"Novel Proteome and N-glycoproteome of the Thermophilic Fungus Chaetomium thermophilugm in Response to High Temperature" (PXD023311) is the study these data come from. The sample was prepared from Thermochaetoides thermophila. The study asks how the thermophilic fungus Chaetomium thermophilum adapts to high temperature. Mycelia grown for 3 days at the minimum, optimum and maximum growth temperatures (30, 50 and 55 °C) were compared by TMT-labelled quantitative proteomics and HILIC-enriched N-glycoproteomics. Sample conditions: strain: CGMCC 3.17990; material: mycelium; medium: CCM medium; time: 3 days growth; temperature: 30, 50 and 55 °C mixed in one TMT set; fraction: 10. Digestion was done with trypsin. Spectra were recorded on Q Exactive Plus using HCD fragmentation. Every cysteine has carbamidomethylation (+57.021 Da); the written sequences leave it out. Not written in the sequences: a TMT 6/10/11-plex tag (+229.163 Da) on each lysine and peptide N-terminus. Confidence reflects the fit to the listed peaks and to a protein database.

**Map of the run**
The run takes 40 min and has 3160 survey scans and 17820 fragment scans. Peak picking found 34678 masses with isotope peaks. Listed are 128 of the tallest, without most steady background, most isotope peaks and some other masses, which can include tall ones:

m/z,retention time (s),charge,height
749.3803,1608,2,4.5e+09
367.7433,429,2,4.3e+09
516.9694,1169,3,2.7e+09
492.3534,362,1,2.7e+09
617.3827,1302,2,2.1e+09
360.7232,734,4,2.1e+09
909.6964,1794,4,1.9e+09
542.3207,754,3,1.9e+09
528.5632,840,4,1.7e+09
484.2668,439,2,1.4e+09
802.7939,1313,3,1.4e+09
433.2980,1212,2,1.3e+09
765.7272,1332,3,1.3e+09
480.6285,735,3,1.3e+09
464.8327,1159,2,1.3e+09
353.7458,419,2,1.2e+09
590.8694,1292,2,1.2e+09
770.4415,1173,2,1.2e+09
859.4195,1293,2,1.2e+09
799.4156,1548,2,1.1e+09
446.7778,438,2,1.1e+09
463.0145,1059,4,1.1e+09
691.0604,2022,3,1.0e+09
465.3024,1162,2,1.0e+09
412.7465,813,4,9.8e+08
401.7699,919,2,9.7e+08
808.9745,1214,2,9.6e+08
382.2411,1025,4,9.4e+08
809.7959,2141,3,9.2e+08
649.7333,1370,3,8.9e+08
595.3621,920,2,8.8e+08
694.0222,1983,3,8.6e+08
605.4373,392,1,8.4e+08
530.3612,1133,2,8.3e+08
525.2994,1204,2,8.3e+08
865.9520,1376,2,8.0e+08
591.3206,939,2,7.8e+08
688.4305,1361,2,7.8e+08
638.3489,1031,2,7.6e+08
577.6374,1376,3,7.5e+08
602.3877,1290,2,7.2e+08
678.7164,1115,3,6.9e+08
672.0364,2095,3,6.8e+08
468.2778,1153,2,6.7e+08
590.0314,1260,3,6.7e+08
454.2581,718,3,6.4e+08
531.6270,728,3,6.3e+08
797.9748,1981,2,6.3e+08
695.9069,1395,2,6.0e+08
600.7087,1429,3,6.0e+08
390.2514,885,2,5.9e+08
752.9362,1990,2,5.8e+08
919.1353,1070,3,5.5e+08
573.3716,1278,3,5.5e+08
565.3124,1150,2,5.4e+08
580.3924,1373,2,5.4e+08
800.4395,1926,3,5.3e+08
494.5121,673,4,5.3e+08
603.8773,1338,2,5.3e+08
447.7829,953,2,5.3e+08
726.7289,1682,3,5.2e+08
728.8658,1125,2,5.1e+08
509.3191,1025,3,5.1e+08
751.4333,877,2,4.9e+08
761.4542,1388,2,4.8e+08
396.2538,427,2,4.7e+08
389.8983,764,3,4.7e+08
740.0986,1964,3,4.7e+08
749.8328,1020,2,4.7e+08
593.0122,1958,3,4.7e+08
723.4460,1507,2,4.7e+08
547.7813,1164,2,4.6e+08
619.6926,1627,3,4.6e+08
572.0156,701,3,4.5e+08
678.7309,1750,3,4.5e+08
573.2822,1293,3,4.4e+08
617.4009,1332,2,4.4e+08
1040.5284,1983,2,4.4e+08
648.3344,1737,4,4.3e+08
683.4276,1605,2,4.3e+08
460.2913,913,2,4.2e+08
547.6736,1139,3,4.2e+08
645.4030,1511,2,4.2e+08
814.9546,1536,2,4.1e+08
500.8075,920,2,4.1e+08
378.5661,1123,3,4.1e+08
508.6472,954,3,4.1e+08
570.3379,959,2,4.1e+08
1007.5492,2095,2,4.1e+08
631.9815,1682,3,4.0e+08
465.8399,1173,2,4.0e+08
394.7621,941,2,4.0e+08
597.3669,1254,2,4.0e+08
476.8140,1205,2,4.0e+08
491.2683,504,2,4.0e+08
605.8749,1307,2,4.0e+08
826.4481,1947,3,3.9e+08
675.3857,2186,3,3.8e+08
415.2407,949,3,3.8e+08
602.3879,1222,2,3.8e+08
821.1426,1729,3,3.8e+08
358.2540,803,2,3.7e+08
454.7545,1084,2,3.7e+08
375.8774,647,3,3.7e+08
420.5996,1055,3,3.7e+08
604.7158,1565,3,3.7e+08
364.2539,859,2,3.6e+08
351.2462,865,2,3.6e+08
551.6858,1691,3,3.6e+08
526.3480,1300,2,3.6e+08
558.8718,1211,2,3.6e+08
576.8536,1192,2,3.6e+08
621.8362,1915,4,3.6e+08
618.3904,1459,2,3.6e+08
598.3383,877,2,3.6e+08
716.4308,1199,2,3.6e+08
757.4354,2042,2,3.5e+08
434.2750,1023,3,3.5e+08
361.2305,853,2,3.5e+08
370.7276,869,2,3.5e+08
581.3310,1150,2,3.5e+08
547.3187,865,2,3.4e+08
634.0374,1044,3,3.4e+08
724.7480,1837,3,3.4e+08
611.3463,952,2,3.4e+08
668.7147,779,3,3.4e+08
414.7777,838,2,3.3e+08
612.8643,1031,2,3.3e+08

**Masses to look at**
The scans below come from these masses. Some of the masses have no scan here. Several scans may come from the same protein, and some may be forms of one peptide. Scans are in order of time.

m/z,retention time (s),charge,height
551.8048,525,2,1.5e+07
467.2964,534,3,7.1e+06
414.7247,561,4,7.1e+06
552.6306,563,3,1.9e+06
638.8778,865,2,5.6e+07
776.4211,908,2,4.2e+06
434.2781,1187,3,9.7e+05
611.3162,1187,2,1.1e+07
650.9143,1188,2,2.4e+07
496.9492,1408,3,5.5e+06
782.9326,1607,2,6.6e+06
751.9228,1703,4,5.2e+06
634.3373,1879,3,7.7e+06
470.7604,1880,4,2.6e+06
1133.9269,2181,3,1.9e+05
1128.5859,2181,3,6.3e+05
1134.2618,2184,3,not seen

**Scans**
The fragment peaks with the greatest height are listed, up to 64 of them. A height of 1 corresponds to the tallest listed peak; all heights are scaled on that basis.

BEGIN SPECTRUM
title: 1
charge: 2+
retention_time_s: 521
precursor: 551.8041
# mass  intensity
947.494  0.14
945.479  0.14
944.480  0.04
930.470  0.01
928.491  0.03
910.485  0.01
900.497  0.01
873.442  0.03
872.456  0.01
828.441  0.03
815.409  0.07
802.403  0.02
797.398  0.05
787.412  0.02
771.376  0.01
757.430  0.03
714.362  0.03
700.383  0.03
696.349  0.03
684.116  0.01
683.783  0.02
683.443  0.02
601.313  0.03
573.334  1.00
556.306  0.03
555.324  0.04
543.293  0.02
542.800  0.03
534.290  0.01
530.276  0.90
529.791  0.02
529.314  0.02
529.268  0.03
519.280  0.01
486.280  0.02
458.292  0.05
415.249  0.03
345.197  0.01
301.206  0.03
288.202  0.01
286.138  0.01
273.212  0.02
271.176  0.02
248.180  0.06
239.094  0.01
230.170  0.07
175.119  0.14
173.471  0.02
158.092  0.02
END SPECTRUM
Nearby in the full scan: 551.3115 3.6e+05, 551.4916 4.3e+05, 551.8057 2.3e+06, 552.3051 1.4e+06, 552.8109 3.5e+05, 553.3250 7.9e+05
Top hit: ANDPSTIR, probability 99%
From: DMAP1-binding domain-containing protein (CTHT_0022200, G0S415, Chaetomium thermophilum)
Labelled peaks: 175.119 [y1], 288.202 [y2], 573.334 [y5], 802.403 [y7], 301.206 [b1], 415.249 [b2], 530.276 [b3], 714.362 [b5], 815.409 [b6], 928.491 [b7], 158.092 [y1-NH3], 271.176 [y2-NH3], 555.324 [y5-H2O], 556.306 [y5-NH3], 696.349 [b5-H2O], 797.398 [b6-H2O], 910.485 [b7-H2O], 273.212 [a1], 787.412 [a6], 900.497 [a7], 542.800 [precursor-H2O^2+], 543.293 [precursor-NH3^2+], 286.138 [int PST], 230.170 [cleaved tag]

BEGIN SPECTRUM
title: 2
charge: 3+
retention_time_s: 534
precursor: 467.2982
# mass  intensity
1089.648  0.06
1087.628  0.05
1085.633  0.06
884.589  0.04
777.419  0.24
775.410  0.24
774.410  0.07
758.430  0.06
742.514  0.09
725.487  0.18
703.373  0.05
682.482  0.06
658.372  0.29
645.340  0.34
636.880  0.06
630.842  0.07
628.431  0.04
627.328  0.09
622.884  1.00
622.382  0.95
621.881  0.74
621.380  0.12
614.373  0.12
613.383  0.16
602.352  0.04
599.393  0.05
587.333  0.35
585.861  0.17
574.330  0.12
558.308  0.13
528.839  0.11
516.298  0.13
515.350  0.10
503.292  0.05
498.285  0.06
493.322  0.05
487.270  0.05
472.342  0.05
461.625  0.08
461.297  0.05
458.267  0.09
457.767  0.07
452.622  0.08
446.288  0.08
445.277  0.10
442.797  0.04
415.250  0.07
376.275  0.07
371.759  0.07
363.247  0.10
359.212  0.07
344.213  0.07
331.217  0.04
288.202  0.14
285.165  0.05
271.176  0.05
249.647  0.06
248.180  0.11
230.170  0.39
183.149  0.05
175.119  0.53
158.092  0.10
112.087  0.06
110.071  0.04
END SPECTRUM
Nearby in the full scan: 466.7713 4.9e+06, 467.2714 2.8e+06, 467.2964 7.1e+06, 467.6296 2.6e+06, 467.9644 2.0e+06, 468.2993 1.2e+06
Top hit: NATAAPIKR, probability 99%
From: Phospholipid-transporting ATPase (CTHT_0024690, G0S5L6, Chaetomium thermophilum)
Labelled peaks: 175.119 [y1], 742.514 [y4], 371.759 [y4^2+], 884.589 [y6], 442.797 [y6^2+], 493.322 [y7^2+], 528.839 [y8^2+], 344.213 [b1], 415.250 [b2], 516.298 [b3], 587.333 [b4], 658.372 [b5], 613.383 [b8^2+], 158.092 [y1-NH3], 515.350 [y2-NH3], 628.431 [y3-NH3], 725.487 [y4-NH3], 363.247 [y4-NH3^2+], 498.285 [b3-H2O], 461.297 [precursor-H2O^3+], 461.625 [precursor-NH3^3+], 112.087 [immonium R-NH3], 230.170 [cleaved tag]

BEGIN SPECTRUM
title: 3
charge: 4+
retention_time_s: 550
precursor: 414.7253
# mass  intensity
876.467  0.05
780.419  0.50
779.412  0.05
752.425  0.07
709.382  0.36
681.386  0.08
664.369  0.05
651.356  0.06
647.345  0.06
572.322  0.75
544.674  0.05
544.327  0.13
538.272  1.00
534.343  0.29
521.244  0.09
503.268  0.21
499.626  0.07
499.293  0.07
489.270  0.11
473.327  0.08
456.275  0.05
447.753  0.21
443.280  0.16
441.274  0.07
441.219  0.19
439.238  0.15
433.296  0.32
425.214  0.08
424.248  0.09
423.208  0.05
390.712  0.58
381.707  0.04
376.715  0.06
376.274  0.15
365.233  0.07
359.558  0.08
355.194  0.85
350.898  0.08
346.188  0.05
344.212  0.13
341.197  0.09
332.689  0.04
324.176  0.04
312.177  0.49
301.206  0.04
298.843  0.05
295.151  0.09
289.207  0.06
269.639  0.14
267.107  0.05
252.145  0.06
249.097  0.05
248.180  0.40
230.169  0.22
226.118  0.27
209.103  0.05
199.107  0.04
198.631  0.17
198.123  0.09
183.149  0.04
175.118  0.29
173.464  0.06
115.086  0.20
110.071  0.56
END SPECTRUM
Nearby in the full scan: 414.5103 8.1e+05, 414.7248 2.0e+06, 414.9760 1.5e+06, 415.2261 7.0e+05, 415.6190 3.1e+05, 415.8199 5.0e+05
Top hit: NVEHAPQIPEHR, probability 99%
From: DMAP1-binding domain-containing protein (CTHT_0022200, G0S415, Chaetomium thermophilum)
Labelled peaks: 175.118 [y1], 312.177 [y2], 441.219 [y3], 538.272 [y4], 269.639 [y4^2+], 651.356 [y5], 779.412 [y6], 876.467 [y7], 344.212 [b1], 443.280 [b2], 572.322 [b3], 709.382 [b4], 355.194 [b4^2+], 780.419 [b5], 390.712 [b5^2+], 439.238 [b6^2+], 503.268 [b7^2+], 295.151 [y2-NH3], 423.208 [y3-H2O], 521.244 [y4-NH3], 346.188 [b4-H2O^2+], 381.707 [b5-H2O^2+], 544.327 [a3], 681.386 [a4], 752.425 [a5], 198.123 [int PQ-CO], 209.103 [int HA], 226.118 [int PQ], 249.097 [int EH-H2O], 267.107 [int EH], 110.071 [immonium H], 230.169 [cleaved tag]

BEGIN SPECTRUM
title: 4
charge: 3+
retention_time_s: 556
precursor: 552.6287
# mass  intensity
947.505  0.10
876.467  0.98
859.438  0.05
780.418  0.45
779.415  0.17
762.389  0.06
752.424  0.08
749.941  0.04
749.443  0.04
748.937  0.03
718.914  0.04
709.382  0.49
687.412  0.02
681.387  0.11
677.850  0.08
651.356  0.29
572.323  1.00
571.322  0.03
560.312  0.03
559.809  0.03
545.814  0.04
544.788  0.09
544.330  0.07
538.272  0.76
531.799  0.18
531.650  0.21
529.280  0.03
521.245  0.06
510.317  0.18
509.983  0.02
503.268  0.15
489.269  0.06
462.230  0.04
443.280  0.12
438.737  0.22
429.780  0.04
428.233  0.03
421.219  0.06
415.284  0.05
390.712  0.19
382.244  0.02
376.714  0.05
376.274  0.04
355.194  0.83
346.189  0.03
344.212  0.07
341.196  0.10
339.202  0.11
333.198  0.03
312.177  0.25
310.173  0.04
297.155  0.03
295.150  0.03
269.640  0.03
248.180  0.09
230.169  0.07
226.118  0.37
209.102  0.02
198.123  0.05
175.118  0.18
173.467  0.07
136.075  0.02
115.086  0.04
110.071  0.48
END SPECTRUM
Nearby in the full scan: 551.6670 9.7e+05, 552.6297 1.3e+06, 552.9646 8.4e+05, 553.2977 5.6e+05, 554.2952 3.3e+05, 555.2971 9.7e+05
The same neutral mass as scan 3, in a different charge state and at about the same time. The peaks in common include that scan's b7^2+, y1, y2, y4, y4^2+, y5, y6 and y7.
Top hit: NVEHAPQIPEHR, probability 99%
From: DMAP1-binding domain-containing protein (CTHT_0022200, G0S415, Chaetomium thermophilum)
Labelled peaks: 175.118 [y1], 312.177 [y2], 538.272 [y4], 269.640 [y4^2+], 651.356 [y5], 779.415 [y6], 876.467 [y7], 438.737 [y7^2+], 947.505 [y8], 344.212 [b1], 443.280 [b2], 572.323 [b3], 709.382 [b4], 355.194 [b4^2+], 780.418 [b5], 390.712 [b5^2+], 503.268 [b7^2+], 559.809 [b8^2+], 295.150 [y2-NH3], 521.245 [y4-NH3], 762.389 [y6-NH3], 859.438 [y7-NH3], 346.189 [b4-H2O^2+], 415.284 [a2], 544.330 [a3], 681.387 [a4], 752.424 [a5], 198.123 [int PQ-CO], 209.102 [int HA], 226.118 [int PQ], 297.155 [int APQ], 339.202 [int PQI], 110.071 [immonium H], 230.169 [cleaved tag], 560.312 [b8^2+ 13C]

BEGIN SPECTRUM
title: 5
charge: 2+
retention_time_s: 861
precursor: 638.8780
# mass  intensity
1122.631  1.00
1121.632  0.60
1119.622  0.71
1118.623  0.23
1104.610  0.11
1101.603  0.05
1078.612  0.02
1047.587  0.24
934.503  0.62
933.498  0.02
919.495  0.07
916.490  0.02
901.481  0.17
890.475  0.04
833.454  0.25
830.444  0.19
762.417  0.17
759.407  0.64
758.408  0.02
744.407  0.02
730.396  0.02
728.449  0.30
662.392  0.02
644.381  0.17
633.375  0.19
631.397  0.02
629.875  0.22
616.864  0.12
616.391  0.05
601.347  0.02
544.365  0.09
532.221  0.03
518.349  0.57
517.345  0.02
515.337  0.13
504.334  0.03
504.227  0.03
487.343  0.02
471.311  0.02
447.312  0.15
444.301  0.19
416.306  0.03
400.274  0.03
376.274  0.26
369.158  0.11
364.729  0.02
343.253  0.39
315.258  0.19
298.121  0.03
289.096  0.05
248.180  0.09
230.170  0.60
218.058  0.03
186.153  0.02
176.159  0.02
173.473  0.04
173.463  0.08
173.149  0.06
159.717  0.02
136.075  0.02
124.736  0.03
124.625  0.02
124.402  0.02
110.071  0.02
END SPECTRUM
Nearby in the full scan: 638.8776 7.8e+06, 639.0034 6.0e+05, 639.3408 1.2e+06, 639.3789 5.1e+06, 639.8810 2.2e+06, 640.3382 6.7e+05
Top hit: LTAEDAAK, probability 99%
From: S-adenosyl-L-methionine-dependent methyltransferase (CTHT_0037410, G0S7Y2, Chaetomium thermophilum)
Labelled peaks: 376.274 [y1], 447.312 [y2], 518.349 [y3], 633.375 [y4], 762.417 [y5], 833.454 [y6], 934.503 [y7], 343.253 [b1], 444.301 [b2], 515.337 [b3], 644.381 [b4], 759.407 [b5], 830.444 [b6], 901.481 [b7], 744.407 [y5-H2O], 916.490 [y7-H2O], 315.258 [a1], 416.306 [a2], 487.343 [a3], 629.875 [precursor-H2O^2+], 230.170 [cleaved tag]

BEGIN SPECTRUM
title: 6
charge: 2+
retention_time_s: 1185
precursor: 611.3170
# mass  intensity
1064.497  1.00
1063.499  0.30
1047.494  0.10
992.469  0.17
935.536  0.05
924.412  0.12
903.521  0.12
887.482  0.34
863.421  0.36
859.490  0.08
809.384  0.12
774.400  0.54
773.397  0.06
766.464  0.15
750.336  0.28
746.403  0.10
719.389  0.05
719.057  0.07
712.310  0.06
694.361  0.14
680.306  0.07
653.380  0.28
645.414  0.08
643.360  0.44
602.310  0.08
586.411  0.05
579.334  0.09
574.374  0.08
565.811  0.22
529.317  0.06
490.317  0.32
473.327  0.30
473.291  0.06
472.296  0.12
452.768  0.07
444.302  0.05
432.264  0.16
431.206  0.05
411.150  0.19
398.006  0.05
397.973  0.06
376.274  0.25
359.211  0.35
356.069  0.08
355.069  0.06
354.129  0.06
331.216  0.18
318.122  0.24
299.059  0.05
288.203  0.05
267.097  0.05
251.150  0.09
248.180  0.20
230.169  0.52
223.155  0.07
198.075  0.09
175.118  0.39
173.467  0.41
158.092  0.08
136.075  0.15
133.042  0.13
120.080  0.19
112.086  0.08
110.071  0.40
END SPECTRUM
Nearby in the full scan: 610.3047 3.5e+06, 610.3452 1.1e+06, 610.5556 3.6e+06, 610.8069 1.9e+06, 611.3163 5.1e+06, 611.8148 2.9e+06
Top hit: EIGNMLCR, probability 99%
From: DMAP1-binding domain-containing protein (CTHT_0022200, G0S415, Chaetomium thermophilum)
Labelled peaks: 175.118 [y1], 750.336 [y6], 863.421 [y7], 359.211 [b1], 472.296 [b2], 529.317 [b3], 643.360 [b4], 774.400 [b5], 887.482 [b6], 158.092 [y1-NH3], 318.122 [y2-NH3], 431.206 [y3-NH3], 331.216 [a1], 444.302 [a2], 746.403 [a5], 859.490 [a6], 602.310 [precursor-H2O^2+], 112.086 [immonium R-NH3], 133.042 [immonium C(cam)], 230.169 [cleaved tag]

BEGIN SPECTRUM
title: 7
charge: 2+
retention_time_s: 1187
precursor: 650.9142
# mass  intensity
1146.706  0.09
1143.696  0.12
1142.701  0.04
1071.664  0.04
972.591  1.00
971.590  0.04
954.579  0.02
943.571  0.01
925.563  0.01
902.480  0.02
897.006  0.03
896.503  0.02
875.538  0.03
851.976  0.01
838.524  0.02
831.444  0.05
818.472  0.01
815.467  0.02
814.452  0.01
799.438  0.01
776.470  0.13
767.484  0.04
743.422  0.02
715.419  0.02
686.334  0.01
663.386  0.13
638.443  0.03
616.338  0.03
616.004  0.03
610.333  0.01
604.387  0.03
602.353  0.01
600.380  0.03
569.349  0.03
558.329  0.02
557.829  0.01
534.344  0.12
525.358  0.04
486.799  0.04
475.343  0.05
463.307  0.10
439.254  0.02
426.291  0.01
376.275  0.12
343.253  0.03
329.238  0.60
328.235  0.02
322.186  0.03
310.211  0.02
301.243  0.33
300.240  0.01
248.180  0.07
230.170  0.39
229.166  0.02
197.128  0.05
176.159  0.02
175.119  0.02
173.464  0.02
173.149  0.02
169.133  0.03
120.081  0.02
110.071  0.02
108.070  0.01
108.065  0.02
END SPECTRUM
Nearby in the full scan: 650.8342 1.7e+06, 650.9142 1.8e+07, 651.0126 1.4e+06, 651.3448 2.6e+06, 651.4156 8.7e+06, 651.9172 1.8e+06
Top hit: VPVIEASK, probability 99%
From: UDP-glucose-glycoprotein glucosyltransferase-like protein (CTHT_0048990, G0SB58, Chaetomium thermophilum)
Labelled peaks: 376.275 [y1], 463.307 [y2], 534.344 [y3], 663.386 [y4], 776.470 [y5], 875.538 [y6], 972.591 [y7], 486.799 [y7^2+], 329.238 [b1], 426.291 [b2], 525.358 [b3], 638.443 [b4], 767.484 [b5], 838.524 [b6], 954.579 [y7-H2O], 301.243 [a1], 169.133 [int PV-CO], 197.128 [int PV], 310.211 [int PVI], 439.254 [int PVIE], 230.170 [cleaved tag]

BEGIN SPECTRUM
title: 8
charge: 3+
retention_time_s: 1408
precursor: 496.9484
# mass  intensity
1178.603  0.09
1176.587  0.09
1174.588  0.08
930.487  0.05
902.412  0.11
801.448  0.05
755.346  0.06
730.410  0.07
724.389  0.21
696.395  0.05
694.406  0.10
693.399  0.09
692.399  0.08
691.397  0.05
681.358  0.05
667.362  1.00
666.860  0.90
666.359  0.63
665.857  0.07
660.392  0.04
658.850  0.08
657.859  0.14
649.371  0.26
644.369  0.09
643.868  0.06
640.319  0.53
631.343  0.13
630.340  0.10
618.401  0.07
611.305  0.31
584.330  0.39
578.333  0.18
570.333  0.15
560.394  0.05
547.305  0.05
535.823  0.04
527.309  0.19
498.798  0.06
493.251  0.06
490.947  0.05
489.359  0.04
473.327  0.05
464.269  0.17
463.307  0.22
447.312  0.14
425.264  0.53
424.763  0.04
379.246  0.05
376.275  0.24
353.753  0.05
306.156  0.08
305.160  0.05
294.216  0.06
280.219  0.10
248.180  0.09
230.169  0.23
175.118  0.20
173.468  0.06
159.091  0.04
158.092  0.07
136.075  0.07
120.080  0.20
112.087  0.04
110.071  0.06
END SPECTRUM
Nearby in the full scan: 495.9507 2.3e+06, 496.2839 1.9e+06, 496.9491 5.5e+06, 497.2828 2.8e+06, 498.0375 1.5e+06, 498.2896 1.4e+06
Top hit: KFDFGNFR, probability 99%
From: Phospholipid-transporting ATPase (CTHT_0024690, G0S5L6, Chaetomium thermophilum)
Labelled peaks: 175.118 [y1], 493.251 [y4], 640.319 [y5], 755.346 [y6], 902.412 [y7], 294.216 [b1^2+], 425.264 [b3^2+], 498.798 [b4^2+], 527.309 [b5^2+], 584.330 [b6^2+], 657.859 [b7^2+], 158.092 [y1-NH3], 305.160 [y2-NH3], 490.947 [precursor-H2O^3+], 112.087 [immonium R-NH3], 120.080 [immonium F], 230.169 [cleaved tag]
Apparently also in the isolation window: YAM(+15.99)LLADSK/3 at m/z 495.95, with 376.275 [y1], 463.307 [y2], 464.269 [b2], 578.333 [y3], 611.305 [b3], 649.371 [y4], 724.389 [b4]

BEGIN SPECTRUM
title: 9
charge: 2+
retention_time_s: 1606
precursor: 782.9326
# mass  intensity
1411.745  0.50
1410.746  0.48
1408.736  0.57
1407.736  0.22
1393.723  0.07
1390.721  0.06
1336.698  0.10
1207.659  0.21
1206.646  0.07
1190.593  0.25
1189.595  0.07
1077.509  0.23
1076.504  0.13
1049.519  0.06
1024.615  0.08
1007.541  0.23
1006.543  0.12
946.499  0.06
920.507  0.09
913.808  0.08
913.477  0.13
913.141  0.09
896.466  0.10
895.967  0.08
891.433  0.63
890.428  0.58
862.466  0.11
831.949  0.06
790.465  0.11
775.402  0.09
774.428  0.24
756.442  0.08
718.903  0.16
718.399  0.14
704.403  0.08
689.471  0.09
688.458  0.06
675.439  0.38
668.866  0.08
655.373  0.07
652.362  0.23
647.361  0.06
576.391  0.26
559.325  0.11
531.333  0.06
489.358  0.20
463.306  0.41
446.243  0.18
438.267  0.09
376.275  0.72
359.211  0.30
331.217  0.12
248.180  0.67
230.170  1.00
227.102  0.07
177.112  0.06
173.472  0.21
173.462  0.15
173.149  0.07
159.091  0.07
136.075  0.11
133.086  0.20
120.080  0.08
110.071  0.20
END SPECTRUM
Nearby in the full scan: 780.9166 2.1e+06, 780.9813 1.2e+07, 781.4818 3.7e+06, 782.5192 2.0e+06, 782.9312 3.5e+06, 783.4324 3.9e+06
Top hit: ESLSEDWLK, probability 99%
From: DMAP1-binding domain-containing protein (CTHT_0022200, G0S415, Chaetomium thermophilum)
Labelled peaks: 376.275 [y1], 489.358 [y2], 675.439 [y3], 790.465 [y4], 1006.543 [y6], 1206.646 [y8], 359.211 [b1], 446.243 [b2], 559.325 [b3], 775.402 [b5], 890.428 [b6], 1076.504 [b7], 1189.595 [b8], 331.217 [a1], 531.333 [a3], 774.428 [precursor-NH3^2+], 159.091 [immonium W], 230.170 [cleaved tag], 891.433 [b6 13C]

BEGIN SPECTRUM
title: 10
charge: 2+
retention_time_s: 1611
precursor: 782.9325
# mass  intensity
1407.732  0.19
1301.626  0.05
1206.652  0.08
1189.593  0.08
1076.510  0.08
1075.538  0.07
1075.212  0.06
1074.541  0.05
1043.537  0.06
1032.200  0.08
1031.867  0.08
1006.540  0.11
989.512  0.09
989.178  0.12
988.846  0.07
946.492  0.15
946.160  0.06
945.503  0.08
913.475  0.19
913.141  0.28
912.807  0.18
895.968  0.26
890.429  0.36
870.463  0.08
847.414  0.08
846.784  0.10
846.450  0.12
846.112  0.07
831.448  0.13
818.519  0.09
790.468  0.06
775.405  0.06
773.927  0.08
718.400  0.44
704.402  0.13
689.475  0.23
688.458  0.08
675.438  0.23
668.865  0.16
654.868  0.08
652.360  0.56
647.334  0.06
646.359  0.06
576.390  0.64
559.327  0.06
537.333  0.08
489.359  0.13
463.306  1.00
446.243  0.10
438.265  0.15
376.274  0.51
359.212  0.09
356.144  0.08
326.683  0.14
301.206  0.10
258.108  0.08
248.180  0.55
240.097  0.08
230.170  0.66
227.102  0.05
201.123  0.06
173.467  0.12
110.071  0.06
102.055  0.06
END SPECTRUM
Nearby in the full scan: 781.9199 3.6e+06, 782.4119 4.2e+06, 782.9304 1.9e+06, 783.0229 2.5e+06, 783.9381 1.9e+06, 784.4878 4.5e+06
Same precursor as scan 9 and at about the same time. Recurring here: that scan's b7, b8, y1, y2, y3, y4, y6 and y8.
Top hit: ESLSEDWLK, probability 99%
From: DMAP1-binding domain-containing protein (CTHT_0022200, G0S415, Chaetomium thermophilum)
Labelled peaks: 376.274 [y1], 489.359 [y2], 675.438 [y3], 790.468 [y4], 1006.540 [y6], 1206.652 [y8], 359.212 [b1], 446.243 [b2], 559.327 [b3], 646.359 [b4], 775.405 [b5], 890.429 [b6], 1076.510 [b7], 1189.593 [b8], 989.512 [y6-NH3], 773.927 [precursor-H2O^2+], 102.055 [immonium E], 230.170 [cleaved tag]

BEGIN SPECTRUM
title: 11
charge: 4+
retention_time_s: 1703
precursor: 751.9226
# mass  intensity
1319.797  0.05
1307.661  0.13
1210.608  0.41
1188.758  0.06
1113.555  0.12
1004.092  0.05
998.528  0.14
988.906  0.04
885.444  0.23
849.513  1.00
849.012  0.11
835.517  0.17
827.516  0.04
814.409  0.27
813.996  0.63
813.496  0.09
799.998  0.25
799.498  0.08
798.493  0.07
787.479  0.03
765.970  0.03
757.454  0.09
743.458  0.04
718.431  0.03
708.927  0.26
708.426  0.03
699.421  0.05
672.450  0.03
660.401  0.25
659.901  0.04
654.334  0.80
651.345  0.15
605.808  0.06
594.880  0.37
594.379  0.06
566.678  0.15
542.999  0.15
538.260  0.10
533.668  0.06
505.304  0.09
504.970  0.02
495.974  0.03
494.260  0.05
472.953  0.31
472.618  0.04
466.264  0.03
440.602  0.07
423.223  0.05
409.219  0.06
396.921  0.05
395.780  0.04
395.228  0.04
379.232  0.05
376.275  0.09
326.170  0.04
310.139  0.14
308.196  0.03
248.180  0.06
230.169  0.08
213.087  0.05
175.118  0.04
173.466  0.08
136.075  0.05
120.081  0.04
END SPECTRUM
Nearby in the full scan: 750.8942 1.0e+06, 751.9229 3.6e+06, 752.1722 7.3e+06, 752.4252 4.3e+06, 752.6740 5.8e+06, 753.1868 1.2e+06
Top hit: KKEDMPPLAPPDLAYIEFSR, probability 99%
From: DMAP1-binding domain-containing protein (CTHT_0022200, G0S415, Chaetomium thermophilum)
Labelled peaks: 175.118 [y1], 409.219 [y3], 538.260 [y4], 651.345 [y5], 814.409 [y6], 885.444 [y7], 998.528 [y8], 1113.555 [y9], 1210.608 [y10], 605.808 [y10^2+], 1307.661 [y11], 654.334 [y11^2+], 1188.758 [b4], 594.880 [b4^2+], 396.921 [b4^3+], 1319.797 [b5], 660.401 [b5^2+], 440.602 [b5^3+], 708.927 [b6^2+], 472.953 [b6^3+], 757.454 [b7^2+], 505.304 [b7^3+], 813.996 [b8^2+], 542.999 [b8^3+], 849.513 [b9^2+], 566.678 [b9^3+], 213.087 [int PD], 308.196 [int PPL], 310.139 [int PPD], 326.170 [int PDL], 379.232 [int PPLA], 423.223 [int PPDL], 494.260 [int PPDLA], 120.081 [immonium F], 136.075 [immonium Y], 230.169 [cleaved tag]

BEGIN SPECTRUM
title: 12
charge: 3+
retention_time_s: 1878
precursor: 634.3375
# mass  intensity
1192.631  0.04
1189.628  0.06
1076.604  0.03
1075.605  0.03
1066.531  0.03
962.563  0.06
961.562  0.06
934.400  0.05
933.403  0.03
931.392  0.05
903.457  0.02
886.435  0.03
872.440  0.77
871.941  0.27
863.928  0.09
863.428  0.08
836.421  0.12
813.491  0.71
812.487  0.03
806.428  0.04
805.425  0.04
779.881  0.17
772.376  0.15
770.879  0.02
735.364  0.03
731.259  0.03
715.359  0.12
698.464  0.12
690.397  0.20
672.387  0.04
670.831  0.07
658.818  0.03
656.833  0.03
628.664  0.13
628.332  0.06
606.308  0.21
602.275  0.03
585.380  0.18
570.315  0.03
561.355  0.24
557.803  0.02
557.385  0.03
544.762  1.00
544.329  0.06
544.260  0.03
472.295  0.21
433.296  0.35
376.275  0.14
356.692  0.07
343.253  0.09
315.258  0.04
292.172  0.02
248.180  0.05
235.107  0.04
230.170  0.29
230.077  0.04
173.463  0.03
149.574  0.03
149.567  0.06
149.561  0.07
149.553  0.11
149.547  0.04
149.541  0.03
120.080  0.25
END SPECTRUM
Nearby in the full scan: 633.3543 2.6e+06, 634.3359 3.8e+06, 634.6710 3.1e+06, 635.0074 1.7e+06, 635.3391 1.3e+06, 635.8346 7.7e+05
Top hit: LELLDFNDEQGK with a sodium ion in place of a proton (+21.982 Da); the site is not settled, probability 90%
From: threonine--tRNA ligase (CTHT_0048800, G0SB41, Chaetomium thermophilum)
Labelled peaks: 376.275 [y1], 433.296 [y2], 561.355 [y3], 690.397 [y4], 544.762 [y7^2+], 602.275 [y8^2+], 658.818 [y9^2+], 715.359 [y10^2+], 779.881 [y11^2+], 343.253 [b1], 472.295 [b2], 585.380 [b3], 698.464 [b4], 813.491 [b5], 544.329 [y3-NH3], 672.387 [y4-H2O], 770.879 [y11-H2O^2+], 315.258 [a1], 557.385 [a3], 628.332 [precursor-H2O^3+], 628.664 [precursor-NH3^3+], 120.080 [immonium F], 230.170 [cleaved tag]

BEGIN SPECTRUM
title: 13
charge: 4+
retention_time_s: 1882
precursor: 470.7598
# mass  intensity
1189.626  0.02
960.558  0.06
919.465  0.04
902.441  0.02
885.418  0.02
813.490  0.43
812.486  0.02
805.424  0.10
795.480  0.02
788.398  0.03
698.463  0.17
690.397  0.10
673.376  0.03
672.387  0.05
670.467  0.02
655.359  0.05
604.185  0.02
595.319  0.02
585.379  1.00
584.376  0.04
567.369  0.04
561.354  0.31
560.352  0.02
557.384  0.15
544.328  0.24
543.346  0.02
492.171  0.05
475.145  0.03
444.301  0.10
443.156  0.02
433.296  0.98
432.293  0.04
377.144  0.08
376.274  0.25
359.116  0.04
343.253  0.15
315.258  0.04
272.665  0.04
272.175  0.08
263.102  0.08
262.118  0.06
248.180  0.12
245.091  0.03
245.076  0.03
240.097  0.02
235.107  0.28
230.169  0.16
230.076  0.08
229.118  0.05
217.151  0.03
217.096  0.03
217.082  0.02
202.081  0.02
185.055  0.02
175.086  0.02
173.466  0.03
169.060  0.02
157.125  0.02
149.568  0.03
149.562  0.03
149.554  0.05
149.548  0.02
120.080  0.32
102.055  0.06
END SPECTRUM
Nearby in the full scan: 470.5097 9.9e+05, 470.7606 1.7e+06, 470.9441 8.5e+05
Top hit: LELLDFNDEQGK via the M+1 peak, probability 99%
From: threonine--tRNA ligase (CTHT_0048800, G0SB41, Chaetomium thermophilum)
Labelled peaks: 376.274 [y1], 433.296 [y2], 217.151 [y2^2+], 561.354 [y3], 690.397 [y4], 805.424 [y5], 919.465 [y6], 343.253 [b1], 585.379 [b3], 698.463 [b4], 813.490 [b5], 960.558 [b6], 1189.626 [b8], 543.346 [y3-H2O], 544.328 [y3-NH3], 272.665 [y3-NH3^2+], 672.387 [y4-H2O], 673.376 [y4-NH3], 788.398 [y5-NH3], 902.441 [y6-NH3], 567.369 [b3-H2O], 795.480 [b5-H2O], 315.258 [a1], 444.301 [a2], 557.384 [a3], 670.467 [a4], 202.081 [int ND-CO], 217.082 [int DE-CO], 229.118 [int LD], 230.076 [int ND], 235.107 [int DF-CO], 245.076 [int DE], 262.118 [int FN], 263.102 [int DF], 359.116 [int NDE], 377.144 [int DFN], 492.171 [int DFND], 102.055 [immonium E], 120.080 [immonium F], 230.169 [cleaved tag]

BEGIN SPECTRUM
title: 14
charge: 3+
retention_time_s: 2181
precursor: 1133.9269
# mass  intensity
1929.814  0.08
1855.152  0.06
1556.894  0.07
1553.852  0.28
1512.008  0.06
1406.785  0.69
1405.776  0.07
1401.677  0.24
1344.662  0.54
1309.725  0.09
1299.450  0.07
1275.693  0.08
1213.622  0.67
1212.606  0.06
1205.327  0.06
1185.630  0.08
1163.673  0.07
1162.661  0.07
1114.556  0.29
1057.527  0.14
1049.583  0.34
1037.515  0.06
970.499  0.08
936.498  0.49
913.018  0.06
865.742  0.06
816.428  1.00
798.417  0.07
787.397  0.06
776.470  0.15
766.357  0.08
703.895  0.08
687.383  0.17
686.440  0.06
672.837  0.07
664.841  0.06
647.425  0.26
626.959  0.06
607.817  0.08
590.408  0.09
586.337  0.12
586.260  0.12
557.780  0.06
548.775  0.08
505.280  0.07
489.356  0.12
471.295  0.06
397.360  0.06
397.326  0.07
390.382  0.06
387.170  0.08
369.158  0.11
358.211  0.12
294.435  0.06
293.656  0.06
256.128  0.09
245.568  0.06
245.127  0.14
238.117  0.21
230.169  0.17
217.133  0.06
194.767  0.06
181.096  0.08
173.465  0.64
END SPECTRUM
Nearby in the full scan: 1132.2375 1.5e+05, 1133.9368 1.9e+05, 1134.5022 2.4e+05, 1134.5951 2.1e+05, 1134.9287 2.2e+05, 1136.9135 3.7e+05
Top hit: QVETEPGSGVMGPTM(+15.99)VFPFLICEGTKL via the M+1 peak, probability 90%
From: S-adenosyl-L-methionine-dependent methyltransferase (CTHT_0037410, G0S7Y2, Chaetomium thermophilum)
Labelled peaks: 489.356 [y2], 590.408 [y3], 647.425 [y4], 776.470 [y5], 936.498 [y6], 1049.583 [y7], 1162.661 [y8], 1309.725 [y9], 1406.785 [y10], 703.895 [y10^2+], 1553.852 [y11], 586.337 [b3], 687.383 [b4], 816.428 [b5], 970.499 [b7], 1057.527 [b8], 1114.556 [b9], 1213.622 [b10], 1344.662 [b11], 1401.677 [b12], 798.417 [b5-H2O], 1185.630 [a10], 217.133 [int FP-CO], 238.117 [int GPT-H2O], 245.127 [int FP], 256.128 [int GPT], 358.211 [int PFL], 387.170 [int MGPT], 471.295 [int PFLI], 505.280 [int FPFL], 230.169 [cleaved tag], 1163.673 [y8 13C]

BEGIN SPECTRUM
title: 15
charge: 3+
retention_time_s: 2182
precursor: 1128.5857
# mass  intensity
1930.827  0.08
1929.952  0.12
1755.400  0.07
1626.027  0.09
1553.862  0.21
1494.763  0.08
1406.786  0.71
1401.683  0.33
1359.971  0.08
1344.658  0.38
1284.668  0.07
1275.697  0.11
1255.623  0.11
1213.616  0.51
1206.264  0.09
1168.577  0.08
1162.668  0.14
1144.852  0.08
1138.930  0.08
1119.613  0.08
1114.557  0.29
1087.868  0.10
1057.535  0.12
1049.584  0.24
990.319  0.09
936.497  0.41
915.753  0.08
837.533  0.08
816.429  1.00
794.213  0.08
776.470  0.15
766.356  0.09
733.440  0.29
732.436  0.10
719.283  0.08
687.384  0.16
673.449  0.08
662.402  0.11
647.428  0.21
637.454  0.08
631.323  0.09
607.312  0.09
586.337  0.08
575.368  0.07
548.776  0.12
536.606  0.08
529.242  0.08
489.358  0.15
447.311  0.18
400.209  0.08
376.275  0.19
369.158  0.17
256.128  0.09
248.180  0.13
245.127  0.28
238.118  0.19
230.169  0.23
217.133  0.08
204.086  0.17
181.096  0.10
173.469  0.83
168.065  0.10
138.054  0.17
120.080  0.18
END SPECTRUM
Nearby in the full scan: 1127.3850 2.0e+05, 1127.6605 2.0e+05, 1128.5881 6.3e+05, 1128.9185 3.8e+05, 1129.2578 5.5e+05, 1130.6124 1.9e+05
Top hit: QVETEPGSGVMGPTMVFPFLICEGTKL via the M+1 peak, probability 99%
From: S-adenosyl-L-methionine-dependent methyltransferase (CTHT_0037410, G0S7Y2, Chaetomium thermophilum)
Labelled peaks: 489.358 [y2], 647.428 [y4], 776.470 [y5], 936.497 [y6], 1049.584 [y7], 1162.668 [y8], 1406.786 [y10], 1553.862 [y11], 586.337 [b3], 687.384 [b4], 816.429 [b5], 1057.535 [b8], 1114.557 [b9], 1213.616 [b10], 1344.658 [b11], 1401.683 [b12], 217.133 [int FP-CO], 238.118 [int GPT-H2O], 245.127 [int FP], 256.128 [int GPT], 529.242 [int PGSGVM], 631.323 [int PFLIC], 120.080 [immonium F], 230.169 [cleaved tag]

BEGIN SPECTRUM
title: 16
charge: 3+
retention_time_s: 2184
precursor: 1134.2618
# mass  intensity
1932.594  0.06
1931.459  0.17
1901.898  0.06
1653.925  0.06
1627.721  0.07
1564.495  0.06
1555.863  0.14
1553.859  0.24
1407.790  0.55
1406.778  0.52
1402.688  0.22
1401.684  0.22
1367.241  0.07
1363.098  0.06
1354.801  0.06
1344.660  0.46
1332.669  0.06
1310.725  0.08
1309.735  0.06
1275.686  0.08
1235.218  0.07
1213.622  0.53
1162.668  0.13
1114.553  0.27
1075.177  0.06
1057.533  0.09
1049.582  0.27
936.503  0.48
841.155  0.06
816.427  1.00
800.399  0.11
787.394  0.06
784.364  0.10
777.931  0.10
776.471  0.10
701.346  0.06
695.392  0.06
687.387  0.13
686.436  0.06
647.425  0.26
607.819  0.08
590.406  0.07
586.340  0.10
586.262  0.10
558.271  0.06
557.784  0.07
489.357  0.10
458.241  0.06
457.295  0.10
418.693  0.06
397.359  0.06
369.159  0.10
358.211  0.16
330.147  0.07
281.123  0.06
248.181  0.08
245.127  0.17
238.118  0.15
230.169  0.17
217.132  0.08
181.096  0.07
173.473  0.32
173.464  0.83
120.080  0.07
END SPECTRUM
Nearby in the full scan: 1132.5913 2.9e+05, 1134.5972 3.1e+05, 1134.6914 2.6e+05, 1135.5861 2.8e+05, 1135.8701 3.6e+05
Top hit: QVETEPGSGVMGPTM(+15.99)VFPFLICEGTKL via the M+2 peak, probability 90%
From: S-adenosyl-L-methionine-dependent methyltransferase (CTHT_0037410, G0S7Y2, Chaetomium thermophilum)
Labelled peaks: 489.357 [y2], 590.406 [y3], 647.425 [y4], 776.471 [y5], 936.503 [y6], 1049.582 [y7], 1162.668 [y8], 1309.735 [y9], 1406.778 [y10], 1553.859 [y11], 457.295 [b2], 586.340 [b3], 687.387 [b4], 816.427 [b5], 1057.533 [b8], 1114.553 [b9], 1213.622 [b10], 1344.660 [b11], 1401.684 [b12], 695.392 [y10-NH3^2+], 217.132 [int FP-CO], 245.127 [int FP], 358.211 [int PFL], 120.080 [immonium F], 230.169 [cleaved tag], 1402.688 [b12 13C], 1407.790 [y10 13C]

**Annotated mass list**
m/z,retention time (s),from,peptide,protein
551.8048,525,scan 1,ANDPSTIR,DMAP1-binding domain-containing protein (G0S415)
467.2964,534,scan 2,NATAAPIKR,Phospholipid-transporting ATPase (G0S5L6)
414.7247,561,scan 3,NVEHAPQIPEHR,DMAP1-binding domain-containing protein (G0S415)
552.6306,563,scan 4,NVEHAPQIPEHR,DMAP1-binding domain-containing protein (G0S415)
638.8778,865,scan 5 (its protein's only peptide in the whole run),LTAEDAAK,S-adenosyl-L-methionine-dependent methyltransferase (G0S7Y2) (rests on one peptide)
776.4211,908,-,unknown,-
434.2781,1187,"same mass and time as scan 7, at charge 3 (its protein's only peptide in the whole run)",VPVIEASK,UDP-glucose-glycoprotein glucosyltransferase-like protein (G0SB58) (rests on one peptide)
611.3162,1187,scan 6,EIGNMLCR,DMAP1-binding domain-containing protein (G0S415)
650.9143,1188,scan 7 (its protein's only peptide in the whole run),VPVIEASK,UDP-glucose-glycoprotein glucosyltransferase-like protein (G0SB58) (rests on one peptide)
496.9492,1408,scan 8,KFDFGNFR,Phospholipid-transporting ATPase (G0S5L6)
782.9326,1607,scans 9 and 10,ESLSEDWLK,DMAP1-binding domain-containing protein (G0S415)
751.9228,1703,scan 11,KKEDMPPLAPPDLAYIEFSR,DMAP1-binding domain-containing protein (G0S415)
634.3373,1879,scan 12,"LELLDFNDEQGK and a sodium ion in place of a proton (+21.982 Da), position not fixed by the fragments",threonine--tRNA ligase (G0SB41)
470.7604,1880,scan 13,LELLDFNDEQGK via the M+1 peak,threonine--tRNA ligase (G0SB41)
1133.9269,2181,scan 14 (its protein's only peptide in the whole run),QVETEPGSGVMGPTM(+15.99)VFPFLICEGTKL via the M+1 peak,S-adenosyl-L-methionine-dependent methyltransferase (G0S7Y2) (rests on one peptide)
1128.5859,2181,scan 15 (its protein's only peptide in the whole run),QVETEPGSGVMGPTMVFPFLICEGTKL via the M+1 peak,S-adenosyl-L-methionine-dependent methyltransferase (G0S7Y2) (rests on one peptide)
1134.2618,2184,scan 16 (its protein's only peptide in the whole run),QVETEPGSGVMGPTM(+15.99)VFPFLICEGTKL via the M+2 peak,S-adenosyl-L-methionine-dependent methyltransferase (G0S7Y2) (rests on one peptide)

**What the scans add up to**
- Scans 1, 3, 4, 6, 9, 10 and 11: 5 peptides of DMAP1-binding domain-containing protein (CTHT_0022200, G0S415, Chaetomium thermophilum). These scans cover residues 422-441, 730-737, 955-962, 1638-1649 and 1776-1784 of its 1799 residues.
- Scans 2 and 8: 2 peptides of Phospholipid-transporting ATPase (CTHT_0024690, G0S5L6, Chaetomium thermophilum). These scans cover residues 212-219 and 483-491 of its 1367 residues.
- Scans 5, 14, 15 and 16: 2 peptides of S-adenosyl-L-methionine-dependent methyltransferase (CTHT_0037410, G0S7Y2, Chaetomium thermophilum). These scans cover residues 87-94 and 215-241 of its 241 residues.